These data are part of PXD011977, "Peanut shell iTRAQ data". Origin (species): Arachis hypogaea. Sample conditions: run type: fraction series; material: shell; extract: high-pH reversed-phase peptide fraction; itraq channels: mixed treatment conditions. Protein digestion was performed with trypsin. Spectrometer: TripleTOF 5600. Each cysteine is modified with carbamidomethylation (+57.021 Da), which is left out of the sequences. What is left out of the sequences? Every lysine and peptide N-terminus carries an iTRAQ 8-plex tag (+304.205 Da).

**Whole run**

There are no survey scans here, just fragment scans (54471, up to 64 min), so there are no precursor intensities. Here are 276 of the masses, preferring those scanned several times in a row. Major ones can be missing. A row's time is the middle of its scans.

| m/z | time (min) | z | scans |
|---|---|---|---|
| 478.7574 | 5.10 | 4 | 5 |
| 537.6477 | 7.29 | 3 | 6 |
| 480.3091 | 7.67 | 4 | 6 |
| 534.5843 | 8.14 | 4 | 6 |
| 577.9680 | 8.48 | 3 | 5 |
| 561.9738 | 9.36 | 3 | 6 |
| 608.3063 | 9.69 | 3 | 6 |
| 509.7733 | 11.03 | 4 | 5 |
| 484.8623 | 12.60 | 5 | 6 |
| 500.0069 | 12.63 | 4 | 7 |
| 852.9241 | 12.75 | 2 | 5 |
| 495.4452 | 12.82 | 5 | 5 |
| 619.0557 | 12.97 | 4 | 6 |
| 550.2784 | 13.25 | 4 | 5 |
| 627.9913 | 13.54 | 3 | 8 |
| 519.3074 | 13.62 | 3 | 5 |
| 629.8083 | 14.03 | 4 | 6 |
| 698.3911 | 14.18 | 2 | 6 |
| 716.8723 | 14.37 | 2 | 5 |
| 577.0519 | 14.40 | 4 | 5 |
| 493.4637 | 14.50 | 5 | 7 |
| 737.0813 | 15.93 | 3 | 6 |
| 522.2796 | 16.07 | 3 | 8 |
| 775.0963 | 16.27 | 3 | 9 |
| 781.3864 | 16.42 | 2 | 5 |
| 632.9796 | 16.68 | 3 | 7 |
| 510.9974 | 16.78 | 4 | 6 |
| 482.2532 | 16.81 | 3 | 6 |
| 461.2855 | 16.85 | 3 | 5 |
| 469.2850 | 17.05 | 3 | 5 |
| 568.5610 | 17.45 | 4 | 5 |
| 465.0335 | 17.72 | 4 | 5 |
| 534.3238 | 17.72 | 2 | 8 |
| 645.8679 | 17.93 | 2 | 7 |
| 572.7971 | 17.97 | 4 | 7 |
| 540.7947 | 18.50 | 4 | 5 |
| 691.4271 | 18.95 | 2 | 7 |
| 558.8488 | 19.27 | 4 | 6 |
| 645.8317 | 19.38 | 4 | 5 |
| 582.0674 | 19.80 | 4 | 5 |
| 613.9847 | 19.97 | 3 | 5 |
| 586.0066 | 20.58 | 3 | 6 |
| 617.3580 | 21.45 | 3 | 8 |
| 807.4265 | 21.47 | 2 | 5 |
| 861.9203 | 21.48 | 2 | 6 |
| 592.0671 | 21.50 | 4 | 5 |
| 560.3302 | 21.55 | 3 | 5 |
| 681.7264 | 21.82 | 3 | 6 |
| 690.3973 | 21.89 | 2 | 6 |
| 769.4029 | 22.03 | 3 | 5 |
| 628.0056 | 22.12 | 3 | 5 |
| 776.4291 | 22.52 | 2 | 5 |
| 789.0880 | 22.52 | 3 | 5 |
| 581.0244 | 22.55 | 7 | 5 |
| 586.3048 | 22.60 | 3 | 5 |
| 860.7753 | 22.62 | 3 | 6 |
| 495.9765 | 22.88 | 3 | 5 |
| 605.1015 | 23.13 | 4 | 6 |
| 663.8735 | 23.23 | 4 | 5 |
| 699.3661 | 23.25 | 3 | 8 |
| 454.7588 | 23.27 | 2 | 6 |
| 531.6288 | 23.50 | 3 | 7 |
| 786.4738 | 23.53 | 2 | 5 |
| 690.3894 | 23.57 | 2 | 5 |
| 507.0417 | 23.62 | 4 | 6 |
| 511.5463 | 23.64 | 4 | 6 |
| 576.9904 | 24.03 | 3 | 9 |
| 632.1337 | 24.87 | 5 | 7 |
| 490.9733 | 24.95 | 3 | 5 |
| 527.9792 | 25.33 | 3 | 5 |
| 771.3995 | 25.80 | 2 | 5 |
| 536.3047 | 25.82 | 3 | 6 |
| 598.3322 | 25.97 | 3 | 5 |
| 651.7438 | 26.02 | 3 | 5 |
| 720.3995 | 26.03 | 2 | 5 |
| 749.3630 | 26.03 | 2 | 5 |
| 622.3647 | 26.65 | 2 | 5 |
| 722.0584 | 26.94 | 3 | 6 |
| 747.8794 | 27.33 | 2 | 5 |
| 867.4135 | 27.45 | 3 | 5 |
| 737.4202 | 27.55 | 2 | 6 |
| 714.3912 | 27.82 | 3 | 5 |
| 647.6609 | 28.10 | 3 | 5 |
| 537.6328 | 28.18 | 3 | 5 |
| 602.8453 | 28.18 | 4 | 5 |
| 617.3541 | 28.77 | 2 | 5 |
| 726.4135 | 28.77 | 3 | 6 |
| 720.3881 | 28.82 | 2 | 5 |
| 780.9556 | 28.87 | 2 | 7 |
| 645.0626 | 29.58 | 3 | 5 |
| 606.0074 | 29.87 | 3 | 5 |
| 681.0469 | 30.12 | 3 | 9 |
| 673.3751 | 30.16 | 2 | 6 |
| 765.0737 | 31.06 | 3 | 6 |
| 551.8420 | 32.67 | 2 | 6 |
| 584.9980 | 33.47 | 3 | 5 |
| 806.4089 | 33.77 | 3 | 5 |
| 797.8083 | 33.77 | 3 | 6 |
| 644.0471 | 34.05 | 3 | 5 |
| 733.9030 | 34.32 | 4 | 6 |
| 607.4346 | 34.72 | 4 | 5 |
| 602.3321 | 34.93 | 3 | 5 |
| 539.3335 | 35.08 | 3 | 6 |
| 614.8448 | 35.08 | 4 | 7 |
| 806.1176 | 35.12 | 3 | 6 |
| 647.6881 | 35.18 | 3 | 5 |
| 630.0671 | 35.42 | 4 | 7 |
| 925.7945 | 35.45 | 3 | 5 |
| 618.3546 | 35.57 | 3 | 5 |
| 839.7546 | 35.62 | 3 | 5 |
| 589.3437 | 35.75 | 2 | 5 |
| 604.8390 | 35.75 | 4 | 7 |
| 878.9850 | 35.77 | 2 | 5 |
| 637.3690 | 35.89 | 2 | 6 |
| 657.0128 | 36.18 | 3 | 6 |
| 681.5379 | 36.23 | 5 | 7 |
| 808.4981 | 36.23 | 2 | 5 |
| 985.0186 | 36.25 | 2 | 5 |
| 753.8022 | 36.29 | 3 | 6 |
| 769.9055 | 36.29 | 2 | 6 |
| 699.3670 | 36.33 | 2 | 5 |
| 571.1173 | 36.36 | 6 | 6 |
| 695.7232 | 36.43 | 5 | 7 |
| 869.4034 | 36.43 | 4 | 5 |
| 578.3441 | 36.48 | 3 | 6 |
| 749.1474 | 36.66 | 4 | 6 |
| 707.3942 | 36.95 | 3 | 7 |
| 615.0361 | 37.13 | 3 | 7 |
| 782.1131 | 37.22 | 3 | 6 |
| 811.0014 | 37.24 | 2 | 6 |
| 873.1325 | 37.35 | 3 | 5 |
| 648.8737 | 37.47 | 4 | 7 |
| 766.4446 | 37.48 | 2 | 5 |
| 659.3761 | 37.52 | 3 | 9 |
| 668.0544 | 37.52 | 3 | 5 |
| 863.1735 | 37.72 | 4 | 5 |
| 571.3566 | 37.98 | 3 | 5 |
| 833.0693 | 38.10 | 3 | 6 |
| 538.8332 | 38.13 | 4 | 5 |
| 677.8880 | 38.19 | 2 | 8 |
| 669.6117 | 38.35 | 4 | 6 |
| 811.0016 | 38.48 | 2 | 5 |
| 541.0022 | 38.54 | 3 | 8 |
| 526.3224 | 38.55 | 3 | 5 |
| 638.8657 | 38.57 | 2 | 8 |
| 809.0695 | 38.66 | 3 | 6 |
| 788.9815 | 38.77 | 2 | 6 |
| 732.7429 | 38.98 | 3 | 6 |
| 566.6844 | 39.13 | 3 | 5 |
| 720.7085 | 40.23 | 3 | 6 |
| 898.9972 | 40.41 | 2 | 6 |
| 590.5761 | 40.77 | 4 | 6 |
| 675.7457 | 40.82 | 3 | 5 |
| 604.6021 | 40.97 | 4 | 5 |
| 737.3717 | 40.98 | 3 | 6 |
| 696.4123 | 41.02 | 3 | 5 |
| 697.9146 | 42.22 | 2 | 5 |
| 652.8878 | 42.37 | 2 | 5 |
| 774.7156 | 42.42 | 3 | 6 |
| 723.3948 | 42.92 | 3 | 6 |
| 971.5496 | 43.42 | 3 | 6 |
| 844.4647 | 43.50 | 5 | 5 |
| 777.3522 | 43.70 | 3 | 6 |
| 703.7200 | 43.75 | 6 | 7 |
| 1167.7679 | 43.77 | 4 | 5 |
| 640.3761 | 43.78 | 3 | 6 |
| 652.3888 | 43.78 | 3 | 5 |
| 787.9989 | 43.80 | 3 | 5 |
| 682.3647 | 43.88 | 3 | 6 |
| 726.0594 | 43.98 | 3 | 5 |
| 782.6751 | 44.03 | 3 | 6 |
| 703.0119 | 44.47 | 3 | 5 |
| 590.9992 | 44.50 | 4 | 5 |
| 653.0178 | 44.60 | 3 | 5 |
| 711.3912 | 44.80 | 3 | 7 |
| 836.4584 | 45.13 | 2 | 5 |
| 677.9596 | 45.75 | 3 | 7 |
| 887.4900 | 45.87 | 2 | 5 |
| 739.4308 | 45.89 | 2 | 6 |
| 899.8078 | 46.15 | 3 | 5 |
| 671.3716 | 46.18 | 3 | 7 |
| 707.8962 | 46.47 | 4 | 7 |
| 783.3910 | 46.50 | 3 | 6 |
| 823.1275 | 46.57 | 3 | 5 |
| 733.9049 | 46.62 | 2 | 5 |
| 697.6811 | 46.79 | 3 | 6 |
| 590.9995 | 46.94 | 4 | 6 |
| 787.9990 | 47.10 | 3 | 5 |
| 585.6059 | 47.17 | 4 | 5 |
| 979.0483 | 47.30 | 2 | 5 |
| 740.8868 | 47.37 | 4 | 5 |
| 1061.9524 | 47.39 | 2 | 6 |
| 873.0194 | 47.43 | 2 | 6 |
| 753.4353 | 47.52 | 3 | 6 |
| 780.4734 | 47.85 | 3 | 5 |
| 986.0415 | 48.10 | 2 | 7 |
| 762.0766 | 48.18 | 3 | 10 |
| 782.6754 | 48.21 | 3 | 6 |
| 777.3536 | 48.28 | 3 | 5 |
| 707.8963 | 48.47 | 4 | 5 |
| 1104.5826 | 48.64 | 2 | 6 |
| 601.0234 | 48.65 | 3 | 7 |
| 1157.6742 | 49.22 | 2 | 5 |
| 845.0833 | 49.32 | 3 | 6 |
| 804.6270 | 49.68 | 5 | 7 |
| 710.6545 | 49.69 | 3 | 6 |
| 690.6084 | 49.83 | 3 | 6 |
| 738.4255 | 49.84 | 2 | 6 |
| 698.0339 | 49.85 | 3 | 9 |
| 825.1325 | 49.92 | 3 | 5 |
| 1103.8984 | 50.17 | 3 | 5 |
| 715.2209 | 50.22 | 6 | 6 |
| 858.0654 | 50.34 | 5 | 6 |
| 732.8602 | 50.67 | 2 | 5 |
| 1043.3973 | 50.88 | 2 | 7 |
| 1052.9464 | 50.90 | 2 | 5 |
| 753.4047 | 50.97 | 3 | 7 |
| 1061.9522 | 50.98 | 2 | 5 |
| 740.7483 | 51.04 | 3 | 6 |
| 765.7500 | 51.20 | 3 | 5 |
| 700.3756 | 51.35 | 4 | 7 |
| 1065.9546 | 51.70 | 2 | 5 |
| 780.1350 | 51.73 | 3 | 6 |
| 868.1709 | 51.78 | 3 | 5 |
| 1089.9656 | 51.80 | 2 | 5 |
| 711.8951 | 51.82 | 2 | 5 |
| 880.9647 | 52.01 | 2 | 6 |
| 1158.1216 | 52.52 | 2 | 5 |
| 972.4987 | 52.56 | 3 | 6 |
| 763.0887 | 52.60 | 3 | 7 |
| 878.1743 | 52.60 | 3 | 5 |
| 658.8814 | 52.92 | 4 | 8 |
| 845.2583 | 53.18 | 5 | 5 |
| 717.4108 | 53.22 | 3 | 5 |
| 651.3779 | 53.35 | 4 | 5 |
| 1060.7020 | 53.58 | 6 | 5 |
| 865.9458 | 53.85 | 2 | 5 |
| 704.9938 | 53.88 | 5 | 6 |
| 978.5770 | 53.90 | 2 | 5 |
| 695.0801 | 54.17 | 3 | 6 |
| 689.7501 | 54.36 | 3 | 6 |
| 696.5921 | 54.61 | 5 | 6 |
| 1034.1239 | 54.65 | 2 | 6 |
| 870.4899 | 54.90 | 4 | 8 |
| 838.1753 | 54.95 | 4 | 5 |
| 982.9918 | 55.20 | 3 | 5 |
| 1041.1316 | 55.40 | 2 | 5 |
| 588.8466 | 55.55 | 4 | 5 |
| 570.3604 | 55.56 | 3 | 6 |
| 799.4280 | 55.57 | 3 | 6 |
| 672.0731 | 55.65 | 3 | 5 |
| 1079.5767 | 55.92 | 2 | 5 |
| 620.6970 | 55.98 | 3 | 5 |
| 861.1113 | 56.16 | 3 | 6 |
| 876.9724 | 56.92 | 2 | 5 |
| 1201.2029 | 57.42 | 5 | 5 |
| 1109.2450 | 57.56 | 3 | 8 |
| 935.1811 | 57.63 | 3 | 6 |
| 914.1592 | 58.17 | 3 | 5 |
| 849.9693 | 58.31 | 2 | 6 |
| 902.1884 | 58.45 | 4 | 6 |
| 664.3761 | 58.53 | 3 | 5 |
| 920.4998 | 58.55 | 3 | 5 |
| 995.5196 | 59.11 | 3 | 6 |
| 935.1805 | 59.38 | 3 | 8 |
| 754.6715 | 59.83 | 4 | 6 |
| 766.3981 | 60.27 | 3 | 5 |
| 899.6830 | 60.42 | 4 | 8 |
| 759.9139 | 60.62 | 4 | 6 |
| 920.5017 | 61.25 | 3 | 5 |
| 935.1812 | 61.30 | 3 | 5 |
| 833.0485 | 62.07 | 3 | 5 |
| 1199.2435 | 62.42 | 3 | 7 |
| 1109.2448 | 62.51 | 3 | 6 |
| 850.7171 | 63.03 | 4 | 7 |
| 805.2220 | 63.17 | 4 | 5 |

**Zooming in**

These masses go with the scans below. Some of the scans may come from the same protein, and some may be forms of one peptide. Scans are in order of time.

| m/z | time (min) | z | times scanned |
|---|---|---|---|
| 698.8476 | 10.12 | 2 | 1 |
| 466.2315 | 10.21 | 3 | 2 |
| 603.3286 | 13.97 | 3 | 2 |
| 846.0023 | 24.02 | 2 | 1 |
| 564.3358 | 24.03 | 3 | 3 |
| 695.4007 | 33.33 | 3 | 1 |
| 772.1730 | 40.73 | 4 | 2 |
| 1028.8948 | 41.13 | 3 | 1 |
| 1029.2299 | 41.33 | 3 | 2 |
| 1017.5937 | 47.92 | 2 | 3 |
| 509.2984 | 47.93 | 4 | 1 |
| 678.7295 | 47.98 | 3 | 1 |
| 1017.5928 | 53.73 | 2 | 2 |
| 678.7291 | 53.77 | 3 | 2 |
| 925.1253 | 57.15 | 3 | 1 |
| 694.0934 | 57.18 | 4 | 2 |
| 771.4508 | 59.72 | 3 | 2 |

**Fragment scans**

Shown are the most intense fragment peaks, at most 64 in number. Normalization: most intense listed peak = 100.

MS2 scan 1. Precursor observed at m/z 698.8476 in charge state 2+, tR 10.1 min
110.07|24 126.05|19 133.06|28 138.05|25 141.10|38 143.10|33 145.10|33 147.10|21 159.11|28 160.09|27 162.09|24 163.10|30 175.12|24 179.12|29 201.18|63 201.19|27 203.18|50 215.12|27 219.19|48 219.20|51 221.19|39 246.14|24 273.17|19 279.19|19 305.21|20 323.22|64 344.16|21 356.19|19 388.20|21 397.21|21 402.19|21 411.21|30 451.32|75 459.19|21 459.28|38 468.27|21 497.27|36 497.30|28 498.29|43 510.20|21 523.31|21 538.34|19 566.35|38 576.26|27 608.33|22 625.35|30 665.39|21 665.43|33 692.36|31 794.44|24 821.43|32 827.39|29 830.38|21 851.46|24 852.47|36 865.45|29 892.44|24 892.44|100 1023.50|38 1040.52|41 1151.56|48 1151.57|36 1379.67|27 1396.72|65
Peaks accounted for:
y1 133.06
y2 246.14
b1 468.27
b3 692.36
b4²⁺ 411.21
b5 892.44
b6 1023.50
b7 1151.56
immonium H 110.07
cleaved tag 305.21
Call: YHSEAMQLN
Confidence: 99%
From: RRM domain-containing protein (Ahy_A08g039194, A0A445BVK4)

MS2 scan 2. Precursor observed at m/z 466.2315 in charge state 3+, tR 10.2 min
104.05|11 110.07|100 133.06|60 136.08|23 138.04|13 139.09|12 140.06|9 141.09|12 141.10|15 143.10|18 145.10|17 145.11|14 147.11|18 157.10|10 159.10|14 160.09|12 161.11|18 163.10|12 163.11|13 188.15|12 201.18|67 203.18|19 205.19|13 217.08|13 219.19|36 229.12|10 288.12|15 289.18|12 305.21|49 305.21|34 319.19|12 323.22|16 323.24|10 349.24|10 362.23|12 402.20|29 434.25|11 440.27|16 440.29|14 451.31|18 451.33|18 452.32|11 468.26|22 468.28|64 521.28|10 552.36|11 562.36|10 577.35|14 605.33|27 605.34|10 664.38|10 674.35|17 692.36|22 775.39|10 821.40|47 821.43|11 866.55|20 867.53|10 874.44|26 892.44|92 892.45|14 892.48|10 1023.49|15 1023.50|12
Same neutral mass as scan 1, at another charge and at about the same time. The peaks in common include that scan's b1, b3, b5, b6 and y1.
Peaks accounted for:
y1 133.06
b1 468.28
b2 605.33
b3 692.36
b4 821.40
b5 892.45
b6 1023.49
y2-NH3 229.12
b3-H2O 674.35
b4-H2O²⁺ 402.20
b5-H2O 874.44
a1 440.27
a3 664.38
internal SEA 288.12
immonium M 104.05
immonium H 110.07
immonium Y 136.08
cleaved tag 305.21
Call: YHSEAMQLN
Confidence: 99%
From: RRM domain-containing protein (Ahy_A08g039194, A0A445BVK4)

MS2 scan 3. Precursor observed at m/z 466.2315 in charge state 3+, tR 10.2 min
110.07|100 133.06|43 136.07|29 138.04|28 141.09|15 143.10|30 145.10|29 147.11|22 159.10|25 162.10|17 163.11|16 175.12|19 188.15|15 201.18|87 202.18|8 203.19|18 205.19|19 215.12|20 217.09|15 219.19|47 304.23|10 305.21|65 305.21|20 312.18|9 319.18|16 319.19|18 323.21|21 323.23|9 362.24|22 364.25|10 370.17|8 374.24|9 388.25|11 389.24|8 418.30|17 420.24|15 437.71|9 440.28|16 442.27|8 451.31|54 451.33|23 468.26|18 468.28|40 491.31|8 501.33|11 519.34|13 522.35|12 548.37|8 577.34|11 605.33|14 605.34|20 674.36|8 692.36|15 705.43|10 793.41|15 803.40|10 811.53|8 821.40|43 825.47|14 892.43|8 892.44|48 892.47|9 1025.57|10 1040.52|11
The same precursor as scan 2 and at about the same time. Shared peaks include that scan's b1, b2, b3, b4, b5 and y1.
Peaks accounted for:
y1 133.06
b1 468.28
b2 605.34
b3 692.36
b4 821.40
b5 892.44
b3-H2O 674.36
b4-H2O 803.40
b5-H2O²⁺ 437.71
a1 440.28
a2 577.34
a4 793.41
immonium H 110.07
immonium Y 136.07
cleaved tag 305.21
Call: YHSEAMQLN
Confidence: 99%
From: RRM domain-containing protein (Ahy_A08g039194, A0A445BVK4)

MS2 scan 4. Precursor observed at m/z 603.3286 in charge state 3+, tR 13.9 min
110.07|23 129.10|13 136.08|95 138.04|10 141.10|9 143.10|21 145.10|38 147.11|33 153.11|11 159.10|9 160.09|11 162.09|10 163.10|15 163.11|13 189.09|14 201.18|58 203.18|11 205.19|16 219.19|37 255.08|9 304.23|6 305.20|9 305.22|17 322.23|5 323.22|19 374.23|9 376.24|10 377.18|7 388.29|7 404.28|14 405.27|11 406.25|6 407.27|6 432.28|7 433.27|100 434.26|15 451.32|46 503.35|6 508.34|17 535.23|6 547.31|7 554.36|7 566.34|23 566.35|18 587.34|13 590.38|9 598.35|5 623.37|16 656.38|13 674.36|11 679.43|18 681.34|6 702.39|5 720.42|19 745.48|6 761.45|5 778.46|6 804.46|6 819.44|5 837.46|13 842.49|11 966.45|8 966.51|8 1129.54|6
Peaks accounted for:
y1 451.32
y2 566.35
y3 679.43
y4 842.49
b1 433.27
b3 587.34
b4 674.36
b5 837.46
b7 1129.54
b4-H2O 656.38
b5-H2O 819.44
a1 405.27
immonium Y 136.08
Call: QPGSYEYLDK
Confidence: 99%
From: glutamate-1-semialdehyde 2,1-aminomutase (Ahy_A06g026186, A0A445CJQ6)

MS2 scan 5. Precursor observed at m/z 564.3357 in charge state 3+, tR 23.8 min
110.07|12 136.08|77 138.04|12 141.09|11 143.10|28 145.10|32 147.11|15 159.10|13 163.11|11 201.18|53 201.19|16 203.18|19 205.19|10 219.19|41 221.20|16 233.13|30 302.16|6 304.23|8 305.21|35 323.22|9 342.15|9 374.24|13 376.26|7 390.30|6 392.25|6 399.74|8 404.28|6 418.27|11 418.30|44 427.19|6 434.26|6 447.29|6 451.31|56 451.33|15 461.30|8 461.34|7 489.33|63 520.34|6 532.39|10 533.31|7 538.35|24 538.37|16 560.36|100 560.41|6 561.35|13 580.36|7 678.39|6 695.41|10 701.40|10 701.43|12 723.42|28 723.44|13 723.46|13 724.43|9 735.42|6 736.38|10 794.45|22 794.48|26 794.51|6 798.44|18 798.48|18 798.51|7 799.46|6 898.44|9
Peaks accounted for:
y1 451.31
y2 538.35
y3 701.40
y4 798.48
y4²⁺ 399.74
b1 418.30
b2 489.33
b3 560.36
b4 723.44
b5 794.48
y2-H2O 520.34
a1 390.30
a2 461.34
a3 532.39
immonium Y 136.08
cleaved tag 305.21
Call: LAAYAVPYSK
Confidence: 99%
From: Uncharacterized protein (Ahy_A07g034437, A0A445CBU8)

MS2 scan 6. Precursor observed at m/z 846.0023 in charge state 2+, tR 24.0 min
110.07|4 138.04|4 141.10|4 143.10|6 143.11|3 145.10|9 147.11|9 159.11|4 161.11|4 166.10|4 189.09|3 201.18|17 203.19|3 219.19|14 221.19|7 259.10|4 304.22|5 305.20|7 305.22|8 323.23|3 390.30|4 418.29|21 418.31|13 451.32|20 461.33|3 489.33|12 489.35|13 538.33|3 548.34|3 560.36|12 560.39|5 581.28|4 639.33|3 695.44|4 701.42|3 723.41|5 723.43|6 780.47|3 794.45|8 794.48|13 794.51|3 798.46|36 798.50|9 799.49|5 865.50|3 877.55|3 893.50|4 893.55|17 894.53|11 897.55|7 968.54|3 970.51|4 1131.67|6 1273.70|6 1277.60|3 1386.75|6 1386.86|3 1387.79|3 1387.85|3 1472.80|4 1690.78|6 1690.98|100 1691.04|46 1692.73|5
Same neutral mass as scan 5, at another charge and at about the same time. Shared peaks include scan 5's b1, b2, b3, b4, b5, y1, y3 and y4.
Peaks accounted for:
y1 451.32
y3 701.42
y4 798.46
y5 897.55
y9 1273.70
b1 418.29
b2 489.33
b3 560.36
b4 723.43
b5 794.48
b6 893.55
y4-H2O 780.47
a1 390.30
a2 461.33
a4 695.44
Call: LAAYAVPYSK
Confidence: 99%
From: Uncharacterized protein (Ahy_A07g034437, A0A445CBU8)

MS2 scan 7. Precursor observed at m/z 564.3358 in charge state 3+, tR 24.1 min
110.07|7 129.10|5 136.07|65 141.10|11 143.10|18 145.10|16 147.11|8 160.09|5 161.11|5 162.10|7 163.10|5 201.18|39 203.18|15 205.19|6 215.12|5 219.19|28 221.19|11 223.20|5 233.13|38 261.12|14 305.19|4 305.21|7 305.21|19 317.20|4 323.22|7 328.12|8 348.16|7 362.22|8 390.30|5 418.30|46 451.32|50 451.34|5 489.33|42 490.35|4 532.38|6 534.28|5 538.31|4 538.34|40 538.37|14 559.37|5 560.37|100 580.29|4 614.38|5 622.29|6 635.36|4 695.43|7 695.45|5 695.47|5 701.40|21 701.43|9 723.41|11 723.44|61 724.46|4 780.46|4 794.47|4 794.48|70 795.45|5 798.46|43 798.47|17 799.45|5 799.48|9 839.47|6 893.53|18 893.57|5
Same precursor as scan 5 and at about the same time. Recurring here: that scan's b1, b2, b3, b4, b5, y1, y2 and y4.
Peaks accounted for:
y1 451.32
y2 538.34
y3 701.43
y4 798.47
b1 418.30
b2 489.33
b3 560.37
b4 723.44
b5 794.47
b6 893.53
y4-H2O 780.46
a1 390.30
a3 532.38
internal PY-CO 233.13
internal PY 261.12
internal PYS 348.16
immonium Y 136.07
cleaved tag 305.21
Call: LAAYAVPYSK
Confidence: 99%
From: Uncharacterized protein (Ahy_A07g034437, A0A445CBU8)

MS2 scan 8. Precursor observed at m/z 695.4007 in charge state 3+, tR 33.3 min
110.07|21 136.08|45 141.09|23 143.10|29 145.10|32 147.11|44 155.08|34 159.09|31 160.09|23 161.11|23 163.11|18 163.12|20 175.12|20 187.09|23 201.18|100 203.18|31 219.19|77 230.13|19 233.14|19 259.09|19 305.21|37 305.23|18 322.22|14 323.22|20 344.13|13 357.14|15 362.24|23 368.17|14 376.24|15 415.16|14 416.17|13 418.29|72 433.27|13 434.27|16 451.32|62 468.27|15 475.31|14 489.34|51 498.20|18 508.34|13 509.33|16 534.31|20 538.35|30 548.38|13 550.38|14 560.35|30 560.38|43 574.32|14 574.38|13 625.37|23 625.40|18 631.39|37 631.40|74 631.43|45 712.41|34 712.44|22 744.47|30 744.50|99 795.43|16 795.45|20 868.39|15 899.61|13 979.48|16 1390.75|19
Peaks accounted for:
y1 451.32
y2 538.35
y4 712.41
b1 418.29
b2 489.34
b3 560.38
b4 631.40
b5 744.50
internal PGME 415.16
Call: IAAALPGMETLSSSK
Confidence: 99%
From: Ras-related protein (Ahy_A01g003108, A0A445ES73)

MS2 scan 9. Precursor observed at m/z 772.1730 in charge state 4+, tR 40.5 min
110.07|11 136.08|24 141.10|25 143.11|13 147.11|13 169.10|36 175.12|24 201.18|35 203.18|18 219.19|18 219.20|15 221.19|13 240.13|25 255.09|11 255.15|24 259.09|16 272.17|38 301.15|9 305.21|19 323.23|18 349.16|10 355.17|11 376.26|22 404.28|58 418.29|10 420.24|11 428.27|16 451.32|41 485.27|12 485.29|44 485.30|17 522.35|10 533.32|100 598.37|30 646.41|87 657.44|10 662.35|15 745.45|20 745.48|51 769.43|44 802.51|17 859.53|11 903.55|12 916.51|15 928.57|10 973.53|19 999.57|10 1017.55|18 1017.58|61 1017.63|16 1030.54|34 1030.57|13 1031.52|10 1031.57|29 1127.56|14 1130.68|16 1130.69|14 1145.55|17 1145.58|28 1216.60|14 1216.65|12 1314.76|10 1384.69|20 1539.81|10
Peaks accounted for:
y1 175.12
y2 272.17
y4 428.27
y5 485.29
y6 598.37
y8 769.43
y9 916.51
y10 973.53
y11 1030.54
y12 1145.58
y13 1216.60
y15 1384.69
b1 404.28
b2 533.32
b3 646.41
b4 745.48
b5 802.51
b6 903.55
b7 1017.58
b8 1130.68
y2-NH3 255.15
b7-H2O 999.57
b10-H2O 1314.76
internal AP-CO 141.10
internal AP 169.10
internal APA 240.13
internal TQA 301.15
cleaved tag 305.21
Call: VEIVGTNITTQAVAPAAN[Deamidated]GGFGNLGGVPR
Confidence: 95%
From: RRM domain-containing protein (Ahy_A08g039194, A0A445BVK4)

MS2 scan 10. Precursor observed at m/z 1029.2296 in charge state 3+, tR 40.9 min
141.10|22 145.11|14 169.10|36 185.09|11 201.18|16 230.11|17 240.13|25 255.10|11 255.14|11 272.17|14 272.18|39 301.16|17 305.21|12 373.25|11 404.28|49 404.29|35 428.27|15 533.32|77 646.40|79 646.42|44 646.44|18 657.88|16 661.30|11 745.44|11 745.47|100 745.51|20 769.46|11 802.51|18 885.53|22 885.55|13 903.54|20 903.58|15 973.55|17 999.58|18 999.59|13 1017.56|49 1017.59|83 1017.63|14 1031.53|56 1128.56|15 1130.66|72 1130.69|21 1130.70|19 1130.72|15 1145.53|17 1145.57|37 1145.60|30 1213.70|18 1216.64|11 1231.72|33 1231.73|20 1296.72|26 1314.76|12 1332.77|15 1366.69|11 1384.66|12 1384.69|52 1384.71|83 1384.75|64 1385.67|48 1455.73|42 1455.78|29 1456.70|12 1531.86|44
The same neutral mass as scan 9, at another charge and at about the same time. A modification may sit on another residue here, which would move the fragments between the two sites. The peaks in common include scan 9's b4, b5, b6, b7, b8, y2, y12 and y15.
Peaks accounted for:
y2 272.18
y11 1031.53
y12 1145.57
y15 1384.69
y16 1455.73
b1 404.28
b2 533.32
b3 646.40
b4 745.47
b5 802.51
b6 903.54
b7 1017.59
b8 1130.66
b9 1231.72
b10 1332.77
b12 1531.86
y2-NH3 255.14
y12-NH3 1128.56
b6-H2O 885.53
b7-H2O 999.58
b9-H2O 1213.70
b10-H2O 1314.76
internal AP-CO 141.10
internal AP 169.10
internal TQ 230.11
internal APA 240.13
Call: VEIVGTNITTQAVAPAANGGFGN[Deamidated]LGGVPR
Confidence: 75%
Alternative assignments: VEIVGTNITTQAVAPAAN[Deamidated]GGFGNLGGVPR (5%)
The doubt is over which residue is modified.
From: RRM domain-containing protein (Ahy_A08g039194, A0A445BVK4), if the peptide is right

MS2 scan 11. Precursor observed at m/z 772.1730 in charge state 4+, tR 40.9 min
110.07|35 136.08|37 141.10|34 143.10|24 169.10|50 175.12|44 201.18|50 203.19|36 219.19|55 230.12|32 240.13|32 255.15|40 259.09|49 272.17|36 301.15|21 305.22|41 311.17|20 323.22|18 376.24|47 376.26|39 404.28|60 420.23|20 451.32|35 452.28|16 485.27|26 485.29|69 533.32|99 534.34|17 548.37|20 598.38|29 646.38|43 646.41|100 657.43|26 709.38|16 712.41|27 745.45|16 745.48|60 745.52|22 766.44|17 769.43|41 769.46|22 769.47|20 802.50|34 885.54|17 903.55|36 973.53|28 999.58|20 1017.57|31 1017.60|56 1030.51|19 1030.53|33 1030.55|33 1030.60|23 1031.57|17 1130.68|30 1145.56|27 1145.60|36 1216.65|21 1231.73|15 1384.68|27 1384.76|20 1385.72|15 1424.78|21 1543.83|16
Same precursor as scan 9 and at about the same time. Recurring here: that scan's y1, y2, y6, y8, y10, y11, y12 and y15.
Peaks accounted for:
y1 175.12
y2 272.17
y6 598.38
y7 712.41
y8 769.43
y10 973.53
y11 1030.55
y12 1145.56
y15 1384.68
b1 404.28
b2 533.32
b3 646.41
b4 745.48
b5 802.50
b6 903.55
b7 1017.60
b8 1130.68
b9 1231.73
y2-NH3 255.15
b6-H2O 885.54
b7-H2O 999.58
internal AP-CO 141.10
internal AP 169.10
cleaved tag 305.22
Call: VEIVGTNITTQAVAPAAN[Deamidated]GGFGNLGGVPR
Confidence: 85%
From: RRM domain-containing protein (Ahy_A08g039194, A0A445BVK4)

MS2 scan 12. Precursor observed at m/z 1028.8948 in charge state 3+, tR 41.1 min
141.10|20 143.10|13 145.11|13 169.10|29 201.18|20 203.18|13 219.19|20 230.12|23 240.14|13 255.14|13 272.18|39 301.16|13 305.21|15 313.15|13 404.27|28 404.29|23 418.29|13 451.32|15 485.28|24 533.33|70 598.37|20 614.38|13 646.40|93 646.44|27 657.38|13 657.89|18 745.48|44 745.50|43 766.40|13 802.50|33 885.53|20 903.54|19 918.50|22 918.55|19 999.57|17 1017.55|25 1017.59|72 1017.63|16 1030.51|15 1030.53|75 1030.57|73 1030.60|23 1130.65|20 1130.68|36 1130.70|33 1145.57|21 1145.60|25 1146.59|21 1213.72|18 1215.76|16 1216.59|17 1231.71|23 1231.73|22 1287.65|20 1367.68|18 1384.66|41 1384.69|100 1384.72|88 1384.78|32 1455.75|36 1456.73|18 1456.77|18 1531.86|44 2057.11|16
Compared with scan 9, the neutral mass is about 1.00 Da lighter. Recurring here: scan 9's b5, b6, b7, b8, y2, y5, y6 and y11.
Peaks accounted for:
y2 272.18
y5 485.28
y6 598.37
y11 1030.53
b1 404.27
b2 533.33
b3 646.40
b4 745.48
b5 802.50
b6 903.54
b7 1017.59
b8 1130.68
b9 1231.73
b12 1531.86
y2-NH3 255.14
b6-H2O 885.53
b7-H2O 999.57
b9-H2O 1213.72
cleaved tag 305.21
Call: VEIVGTNITTQAVAPAANGGFGNLGGVPR
Confidence: 99%
From: RRM domain-containing protein (Ahy_A08g039194, A0A445BVK4)

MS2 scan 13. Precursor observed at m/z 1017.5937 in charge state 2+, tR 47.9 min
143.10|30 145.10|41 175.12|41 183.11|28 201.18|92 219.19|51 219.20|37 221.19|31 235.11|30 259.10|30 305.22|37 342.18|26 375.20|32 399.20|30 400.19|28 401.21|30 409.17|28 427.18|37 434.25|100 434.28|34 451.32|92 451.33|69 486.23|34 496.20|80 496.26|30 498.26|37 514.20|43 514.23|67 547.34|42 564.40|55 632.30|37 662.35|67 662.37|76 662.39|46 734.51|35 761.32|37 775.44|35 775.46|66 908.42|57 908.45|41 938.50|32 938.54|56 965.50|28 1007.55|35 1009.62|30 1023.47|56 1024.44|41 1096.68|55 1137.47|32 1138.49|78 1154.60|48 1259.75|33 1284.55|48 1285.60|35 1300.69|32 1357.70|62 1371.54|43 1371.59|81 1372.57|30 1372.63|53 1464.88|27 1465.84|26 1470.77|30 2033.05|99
Peaks accounted for:
y1 451.32
y2 564.40
y4 734.51
y6 1009.62
y7 1096.68
y8 1259.75
b1 434.25
b2 547.34
b3 662.37
b4 775.44
b5 938.50
b8 1300.69
b9 1357.70
b10 1470.77
b6-H2O 1007.55
b7-H2O 1154.60
Call: EIDLYSFQGLLK
Confidence: 99%
From: 2-carboxy-D-arabinitol-1-phosphatase (Ahy_A03g016999, A0A445E4X6)

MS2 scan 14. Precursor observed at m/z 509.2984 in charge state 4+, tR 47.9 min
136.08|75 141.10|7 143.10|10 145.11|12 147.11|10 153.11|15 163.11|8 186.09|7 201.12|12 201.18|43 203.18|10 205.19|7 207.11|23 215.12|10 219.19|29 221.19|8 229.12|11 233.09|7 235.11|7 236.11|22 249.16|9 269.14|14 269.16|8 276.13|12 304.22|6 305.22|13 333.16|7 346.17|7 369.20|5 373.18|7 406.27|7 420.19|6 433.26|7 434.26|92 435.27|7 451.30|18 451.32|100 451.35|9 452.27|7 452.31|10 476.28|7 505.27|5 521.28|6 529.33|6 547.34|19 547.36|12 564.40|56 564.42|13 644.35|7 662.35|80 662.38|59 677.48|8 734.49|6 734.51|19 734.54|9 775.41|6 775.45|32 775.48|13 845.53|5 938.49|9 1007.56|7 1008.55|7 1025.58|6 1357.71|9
Same neutral mass as scan 13, in a different charge state and at about the same time. The peaks in common include scan 13's b1, b2, b4, b9, y1, y2 and y4.
Peaks accounted for:
y1 451.32
y2 564.40
y3 677.48
y4 734.51
b1 434.26
b2 547.34
b4 775.45
b9 1357.71
y5-NH3 845.53
b2-H2O 529.33
b3-H2O 644.35
a1 406.27
internal QG 186.09
internal ID-CO 201.12
internal ID 229.12
internal FQ 276.13
internal FQG 333.16
internal SFQG 420.19
internal IDLY 505.27
immonium Y 136.08
Call: EIDLYSFQGLLK
Confidence: 99%
From: 2-carboxy-D-arabinitol-1-phosphatase (Ahy_A03g016999, A0A445E4X6)

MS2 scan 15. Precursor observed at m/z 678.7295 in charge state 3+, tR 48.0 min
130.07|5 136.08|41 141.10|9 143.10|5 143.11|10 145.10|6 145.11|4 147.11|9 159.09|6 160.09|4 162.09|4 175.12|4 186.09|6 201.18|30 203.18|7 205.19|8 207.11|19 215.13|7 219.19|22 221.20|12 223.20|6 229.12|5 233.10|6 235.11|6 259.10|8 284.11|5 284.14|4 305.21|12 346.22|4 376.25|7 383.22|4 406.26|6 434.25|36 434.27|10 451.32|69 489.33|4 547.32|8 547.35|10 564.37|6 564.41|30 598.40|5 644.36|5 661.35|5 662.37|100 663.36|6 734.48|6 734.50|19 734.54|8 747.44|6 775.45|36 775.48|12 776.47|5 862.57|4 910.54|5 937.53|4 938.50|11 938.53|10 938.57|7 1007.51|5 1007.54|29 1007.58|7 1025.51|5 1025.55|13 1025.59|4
The same neutral mass as scan 14, at another charge and at about the same time. Shared peaks include scan 14's b1, b2, b4, y1, y2 and y4.
Peaks accounted for:
y1 451.32
y2 564.41
y4 734.50
y5 862.57
b1 434.25
b2 547.35
b3 662.37
b4 775.45
b5 938.53
b6 1025.55
b3-H2O 644.36
b6-H2O 1007.54
a1 406.26
internal QG 186.09
internal SF-CO 207.11
internal ID 229.12
internal SF 235.11
immonium Y 136.08
Call: EIDLYSFQGLLK
Confidence: 99%
From: 2-carboxy-D-arabinitol-1-phosphatase (Ahy_A03g016999, A0A445E4X6)

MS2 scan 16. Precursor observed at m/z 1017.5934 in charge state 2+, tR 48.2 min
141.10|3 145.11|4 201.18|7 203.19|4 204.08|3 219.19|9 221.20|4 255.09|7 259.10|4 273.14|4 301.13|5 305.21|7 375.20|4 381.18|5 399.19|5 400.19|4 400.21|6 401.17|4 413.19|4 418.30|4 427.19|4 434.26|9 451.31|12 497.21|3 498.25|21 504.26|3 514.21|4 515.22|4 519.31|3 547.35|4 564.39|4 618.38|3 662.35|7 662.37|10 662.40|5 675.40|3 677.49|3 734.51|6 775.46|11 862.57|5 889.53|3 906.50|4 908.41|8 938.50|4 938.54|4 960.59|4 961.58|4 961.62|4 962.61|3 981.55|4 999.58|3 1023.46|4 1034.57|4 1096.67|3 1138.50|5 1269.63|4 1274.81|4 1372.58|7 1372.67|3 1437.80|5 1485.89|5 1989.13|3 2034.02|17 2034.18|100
Same precursor as scan 13 and at about the same time. Recurring here: scan 13's b3, b4, b5, y1, y2, y4 and y7.
Peaks accounted for:
y1 451.31
y2 564.39
y3 677.49
y4 734.51
y5 862.57
y7 1096.67
b1 434.26
b3 662.37
b4 775.46
b5 938.50
precursor 2034.18
cleaved tag 305.21
Call: EIDLYSFQGLLK
Confidence: 99%
From: 2-carboxy-D-arabinitol-1-phosphatase (Ahy_A03g016999, A0A445E4X6)

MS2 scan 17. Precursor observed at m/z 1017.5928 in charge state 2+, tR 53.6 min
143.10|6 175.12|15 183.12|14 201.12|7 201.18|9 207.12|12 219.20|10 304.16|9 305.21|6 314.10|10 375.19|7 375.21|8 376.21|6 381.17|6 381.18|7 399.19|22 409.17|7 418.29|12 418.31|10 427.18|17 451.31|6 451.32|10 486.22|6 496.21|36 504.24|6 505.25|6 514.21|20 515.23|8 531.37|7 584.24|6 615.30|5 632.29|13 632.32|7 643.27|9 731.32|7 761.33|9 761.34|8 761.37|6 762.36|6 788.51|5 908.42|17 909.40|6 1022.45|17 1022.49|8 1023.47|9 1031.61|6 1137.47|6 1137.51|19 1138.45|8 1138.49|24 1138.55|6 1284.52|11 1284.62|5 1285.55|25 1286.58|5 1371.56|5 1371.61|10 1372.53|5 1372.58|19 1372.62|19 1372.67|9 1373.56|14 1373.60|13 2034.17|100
Peaks accounted for:
y1 451.32
b1 418.29
b2 531.37
b5 788.51
b7 1031.61
Call: LLSGLQDFEYLK
Confidence: 90%
From: Uncharacterized protein (Ahy_A07g034437, A0A445CBU8)

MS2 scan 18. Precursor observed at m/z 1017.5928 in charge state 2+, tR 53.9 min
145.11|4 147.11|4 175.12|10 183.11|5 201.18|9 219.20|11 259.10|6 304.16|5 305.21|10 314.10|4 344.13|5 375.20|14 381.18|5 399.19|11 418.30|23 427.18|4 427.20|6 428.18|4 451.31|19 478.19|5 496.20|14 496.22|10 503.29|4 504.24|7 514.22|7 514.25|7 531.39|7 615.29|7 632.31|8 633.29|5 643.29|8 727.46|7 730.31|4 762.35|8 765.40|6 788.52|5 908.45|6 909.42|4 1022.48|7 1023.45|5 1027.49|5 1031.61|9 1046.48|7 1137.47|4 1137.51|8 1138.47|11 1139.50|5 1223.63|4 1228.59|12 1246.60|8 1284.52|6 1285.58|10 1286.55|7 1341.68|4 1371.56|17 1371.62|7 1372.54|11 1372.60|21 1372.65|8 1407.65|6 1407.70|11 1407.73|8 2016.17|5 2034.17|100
Same precursor as scan 17 and at about the same time. The peaks in common include scan 17's b1, b5, b7 and y1.
Peaks accounted for:
y1 451.31
y3 727.46
b1 418.30
b2 531.39
b5 788.52
b7 1031.61
precursor 2034.17
cleaved tag 305.21
Call: LLSGLQDFEYLK
Confidence: 90%
From: Uncharacterized protein (Ahy_A07g034437, A0A445CBU8)

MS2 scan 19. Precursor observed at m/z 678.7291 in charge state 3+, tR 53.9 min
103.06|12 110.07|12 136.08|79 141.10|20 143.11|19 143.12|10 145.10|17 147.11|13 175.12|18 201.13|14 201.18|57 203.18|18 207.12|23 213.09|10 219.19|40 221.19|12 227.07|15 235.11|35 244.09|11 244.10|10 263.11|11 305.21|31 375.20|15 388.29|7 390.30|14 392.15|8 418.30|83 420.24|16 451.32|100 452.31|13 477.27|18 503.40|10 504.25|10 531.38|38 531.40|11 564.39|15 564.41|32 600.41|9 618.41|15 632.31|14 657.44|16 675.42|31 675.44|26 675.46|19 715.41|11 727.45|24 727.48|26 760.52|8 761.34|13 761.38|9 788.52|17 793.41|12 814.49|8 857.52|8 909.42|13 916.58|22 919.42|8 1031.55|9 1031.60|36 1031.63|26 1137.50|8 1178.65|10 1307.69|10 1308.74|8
The same neutral mass as scan 17, in a different charge state and at about the same time. Recurring here: scan 17's b1, b2, b5, b7 and y1.
Peaks accounted for:
y1 451.32
y2 564.41
y3 727.48
b1 418.30
b2 531.38
b3 618.41
b4 675.44
b5 788.52
b6 916.58
b7 1031.60
b9 1307.69
y4-NH3²⁺ 420.24
b3-H2O 600.41
a1 390.30
a2 503.40
internal LQDF 504.25
immonium Y 136.08
cleaved tag 305.21
Call: LLSGLQDFEYLK
Confidence: 99%
From: Uncharacterized protein (Ahy_A07g034437, A0A445CBU8)

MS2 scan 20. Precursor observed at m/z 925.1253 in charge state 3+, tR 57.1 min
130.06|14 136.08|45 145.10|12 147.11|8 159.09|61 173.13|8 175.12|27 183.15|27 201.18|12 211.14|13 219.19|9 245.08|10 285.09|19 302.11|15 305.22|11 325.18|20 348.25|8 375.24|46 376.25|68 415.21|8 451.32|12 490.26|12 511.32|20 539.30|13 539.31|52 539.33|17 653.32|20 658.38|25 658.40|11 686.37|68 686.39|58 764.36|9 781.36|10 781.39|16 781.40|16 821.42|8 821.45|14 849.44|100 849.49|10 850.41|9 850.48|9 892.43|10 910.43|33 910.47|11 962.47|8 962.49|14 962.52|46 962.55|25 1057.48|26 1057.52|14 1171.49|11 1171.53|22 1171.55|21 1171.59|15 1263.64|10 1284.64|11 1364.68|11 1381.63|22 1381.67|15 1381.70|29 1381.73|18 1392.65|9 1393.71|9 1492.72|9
Peaks accounted for:
y1 175.12
y3 375.24
y4 490.26
y5 653.32
y6 781.39
y7 910.43
y8 1057.48
y9 1171.53
y10 1284.64
y11 1381.67
b1 376.25
b2 539.31
b3 686.39
b4 849.44
b5 962.52
b7 1263.64
y6-NH3 764.36
y7-H2O 892.43
y12-H2O 1492.72
a1 348.25
a2 511.32
a3 658.38
a4 821.45
internal PL-CO 183.15
internal PL 211.14
internal DE 245.08
internal WD 302.11
internal PLN 325.18
immonium Y 136.08
immonium W 159.09
Call: AYFYLWDEPLNFEQYDSLR
Confidence: 99%
From: Uncharacterized protein (Ahy_A07g034437, A0A445CBU8)

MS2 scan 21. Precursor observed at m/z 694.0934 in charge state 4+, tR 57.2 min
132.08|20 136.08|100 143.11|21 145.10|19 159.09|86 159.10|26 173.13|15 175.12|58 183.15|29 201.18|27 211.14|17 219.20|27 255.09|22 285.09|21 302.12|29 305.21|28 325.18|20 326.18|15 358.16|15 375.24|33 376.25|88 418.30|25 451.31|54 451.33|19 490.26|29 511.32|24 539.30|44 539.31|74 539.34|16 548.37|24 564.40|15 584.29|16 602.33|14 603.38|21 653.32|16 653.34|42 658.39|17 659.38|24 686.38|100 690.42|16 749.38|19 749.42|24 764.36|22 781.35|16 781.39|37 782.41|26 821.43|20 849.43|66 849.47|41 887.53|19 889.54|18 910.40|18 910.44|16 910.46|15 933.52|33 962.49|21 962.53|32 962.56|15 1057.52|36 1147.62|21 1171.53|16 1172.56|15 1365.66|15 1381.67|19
Same neutral mass as scan 20, at another charge and at about the same time. Recurring here: scan 20's y1, y3, y4, y5, y6, y7, y9 and y11.
Peaks accounted for:
y1 175.12
y3 375.24
y4 490.26
y5 653.32
y6 781.39
y7 910.44
y9 1171.53
y11 1381.67
b1 376.25
b2 539.31
b3 686.38
b4 849.43
b5 962.53
y6-NH3 764.36
a2 511.32
a3 658.39
internal PL-CO 183.15
internal PL 211.14
internal WD 302.12
immonium Y 136.08
immonium W 159.09
Call: AYFYLWDEPLNFEQYDSLR
Confidence: 99%
From: Uncharacterized protein (Ahy_A07g034437, A0A445CBU8)

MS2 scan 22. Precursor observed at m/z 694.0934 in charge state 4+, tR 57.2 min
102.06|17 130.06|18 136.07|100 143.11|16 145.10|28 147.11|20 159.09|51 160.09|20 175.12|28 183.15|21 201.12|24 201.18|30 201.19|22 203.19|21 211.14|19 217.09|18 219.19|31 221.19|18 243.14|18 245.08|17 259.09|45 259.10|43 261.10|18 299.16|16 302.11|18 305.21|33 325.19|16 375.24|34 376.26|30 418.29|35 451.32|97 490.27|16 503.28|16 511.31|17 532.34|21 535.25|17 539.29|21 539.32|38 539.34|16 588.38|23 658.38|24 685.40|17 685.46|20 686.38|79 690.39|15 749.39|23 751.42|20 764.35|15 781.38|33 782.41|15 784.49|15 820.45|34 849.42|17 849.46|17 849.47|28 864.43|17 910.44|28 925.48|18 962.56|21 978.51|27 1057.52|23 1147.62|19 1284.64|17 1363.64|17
The same precursor as scan 21 and at about the same time. Recurring here: scan 21's b1, b2, b3, y1, y3, y6 and y7.
Peaks accounted for:
y1 175.12
y3 375.24
y4 490.27
y6 781.38
y7 910.44
y8 1057.52
y10 1284.64
b1 376.26
b2 539.32
b3 686.38
b4 849.46
a3 658.38
immonium E 102.06
immonium Y 136.07
immonium W 159.09
Call: AYFYLWDEPLNFEQYDSLR
Confidence: 99%
From: Uncharacterized protein (Ahy_A07g034437, A0A445CBU8)

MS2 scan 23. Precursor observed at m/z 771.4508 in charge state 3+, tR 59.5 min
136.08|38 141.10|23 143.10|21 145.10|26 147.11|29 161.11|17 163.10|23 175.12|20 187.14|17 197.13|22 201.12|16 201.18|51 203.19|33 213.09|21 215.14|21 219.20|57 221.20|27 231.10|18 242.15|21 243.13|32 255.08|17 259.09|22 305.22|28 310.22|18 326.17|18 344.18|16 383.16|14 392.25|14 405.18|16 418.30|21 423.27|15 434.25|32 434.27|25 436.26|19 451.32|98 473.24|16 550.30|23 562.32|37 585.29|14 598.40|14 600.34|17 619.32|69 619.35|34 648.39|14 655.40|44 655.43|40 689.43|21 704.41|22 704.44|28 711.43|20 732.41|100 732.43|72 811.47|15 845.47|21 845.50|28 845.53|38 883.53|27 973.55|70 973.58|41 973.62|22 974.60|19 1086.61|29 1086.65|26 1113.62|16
Peaks accounted for:
y1 451.32
y2 598.40
y3 655.40
y5 883.53
y7 1113.62
b1 434.25
b2 562.32
b4 732.41
b5 845.50
b6 973.55
b7 1086.65
internal LTE-H2O 326.17
internal LTE 344.18
Call: EQGLLQILTELDGFK
Confidence: 99%
From: AAA+ ATPase domain-containing protein (Ahy_A10g048469, A0A445B570)

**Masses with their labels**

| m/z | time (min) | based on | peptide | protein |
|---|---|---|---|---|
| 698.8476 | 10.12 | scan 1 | YHSEAMQLN | RRM domain-containing protein (A0A445BVK4) |
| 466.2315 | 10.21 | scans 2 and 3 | YHSEAMQLN | RRM domain-containing protein (A0A445BVK4) |
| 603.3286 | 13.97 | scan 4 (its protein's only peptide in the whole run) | QPGSYEYLDK | glutamate-1-semialdehyde 2,1-aminomutase (A0A445CJQ6) (rests on one peptide) |
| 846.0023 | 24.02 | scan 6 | LAAYAVPYSK | Uncharacterized protein (A0A445CBU8) |
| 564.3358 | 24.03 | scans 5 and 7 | LAAYAVPYSK | Uncharacterized protein (A0A445CBU8) |
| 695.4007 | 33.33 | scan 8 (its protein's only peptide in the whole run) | IAAALPGMETLSSSK | Ras-related protein (A0A445ES73) (rests on one peptide) |
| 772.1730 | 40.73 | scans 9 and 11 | VEIVGTNITTQAVAPAAN[Deamidated]GGFGNLGGVPR | RRM domain-containing protein (A0A445BVK4) |
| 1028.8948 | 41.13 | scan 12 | VEIVGTNITTQAVAPAANGGFGNLGGVPR | RRM domain-containing protein (A0A445BVK4) |
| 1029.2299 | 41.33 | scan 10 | VEIVGTNITTQAVAPAANGGFGN[Deamidated]LGGVPR (uncertain) | RRM domain-containing protein (A0A445BVK4), if the peptide is right |
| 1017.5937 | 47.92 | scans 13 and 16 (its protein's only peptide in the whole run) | EIDLYSFQGLLK | 2-carboxy-D-arabinitol-1-phosphatase (A0A445E4X6) (rests on one peptide) |
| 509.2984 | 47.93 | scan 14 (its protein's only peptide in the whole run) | EIDLYSFQGLLK | 2-carboxy-D-arabinitol-1-phosphatase (A0A445E4X6) (rests on one peptide) |
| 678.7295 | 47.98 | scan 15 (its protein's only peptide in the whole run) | EIDLYSFQGLLK | 2-carboxy-D-arabinitol-1-phosphatase (A0A445E4X6) (rests on one peptide) |
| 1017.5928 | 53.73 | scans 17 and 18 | LLSGLQDFEYLK | Uncharacterized protein (A0A445CBU8) |
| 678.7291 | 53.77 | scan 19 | LLSGLQDFEYLK | Uncharacterized protein (A0A445CBU8) |
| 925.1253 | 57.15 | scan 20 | AYFYLWDEPLNFEQYDSLR | Uncharacterized protein (A0A445CBU8) |
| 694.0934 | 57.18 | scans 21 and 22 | AYFYLWDEPLNFEQYDSLR | Uncharacterized protein (A0A445CBU8) |
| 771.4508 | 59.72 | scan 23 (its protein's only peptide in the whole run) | EQGLLQILTELDGFK | AAA+ ATPase domain-containing protein (A0A445B570) (rests on one peptide) |

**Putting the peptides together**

- Scans 1, 2, 3, 9, 11 and 12: 2 peptides of RRM domain-containing protein (Ahy_A08g039194, A0A445BVK4). These scans cover residues 161-189 and 240-248 of its 248 residues. Scan 10 may belong here too.
- Scans 5, 6, 7, 17, 18, 19, 20, 21 and 22: 3 peptides of Uncharacterized protein (Ahy_A07g034437, A0A445CBU8). These scans cover residues 365-374, 402-420 and 632-643 of its 690 residues.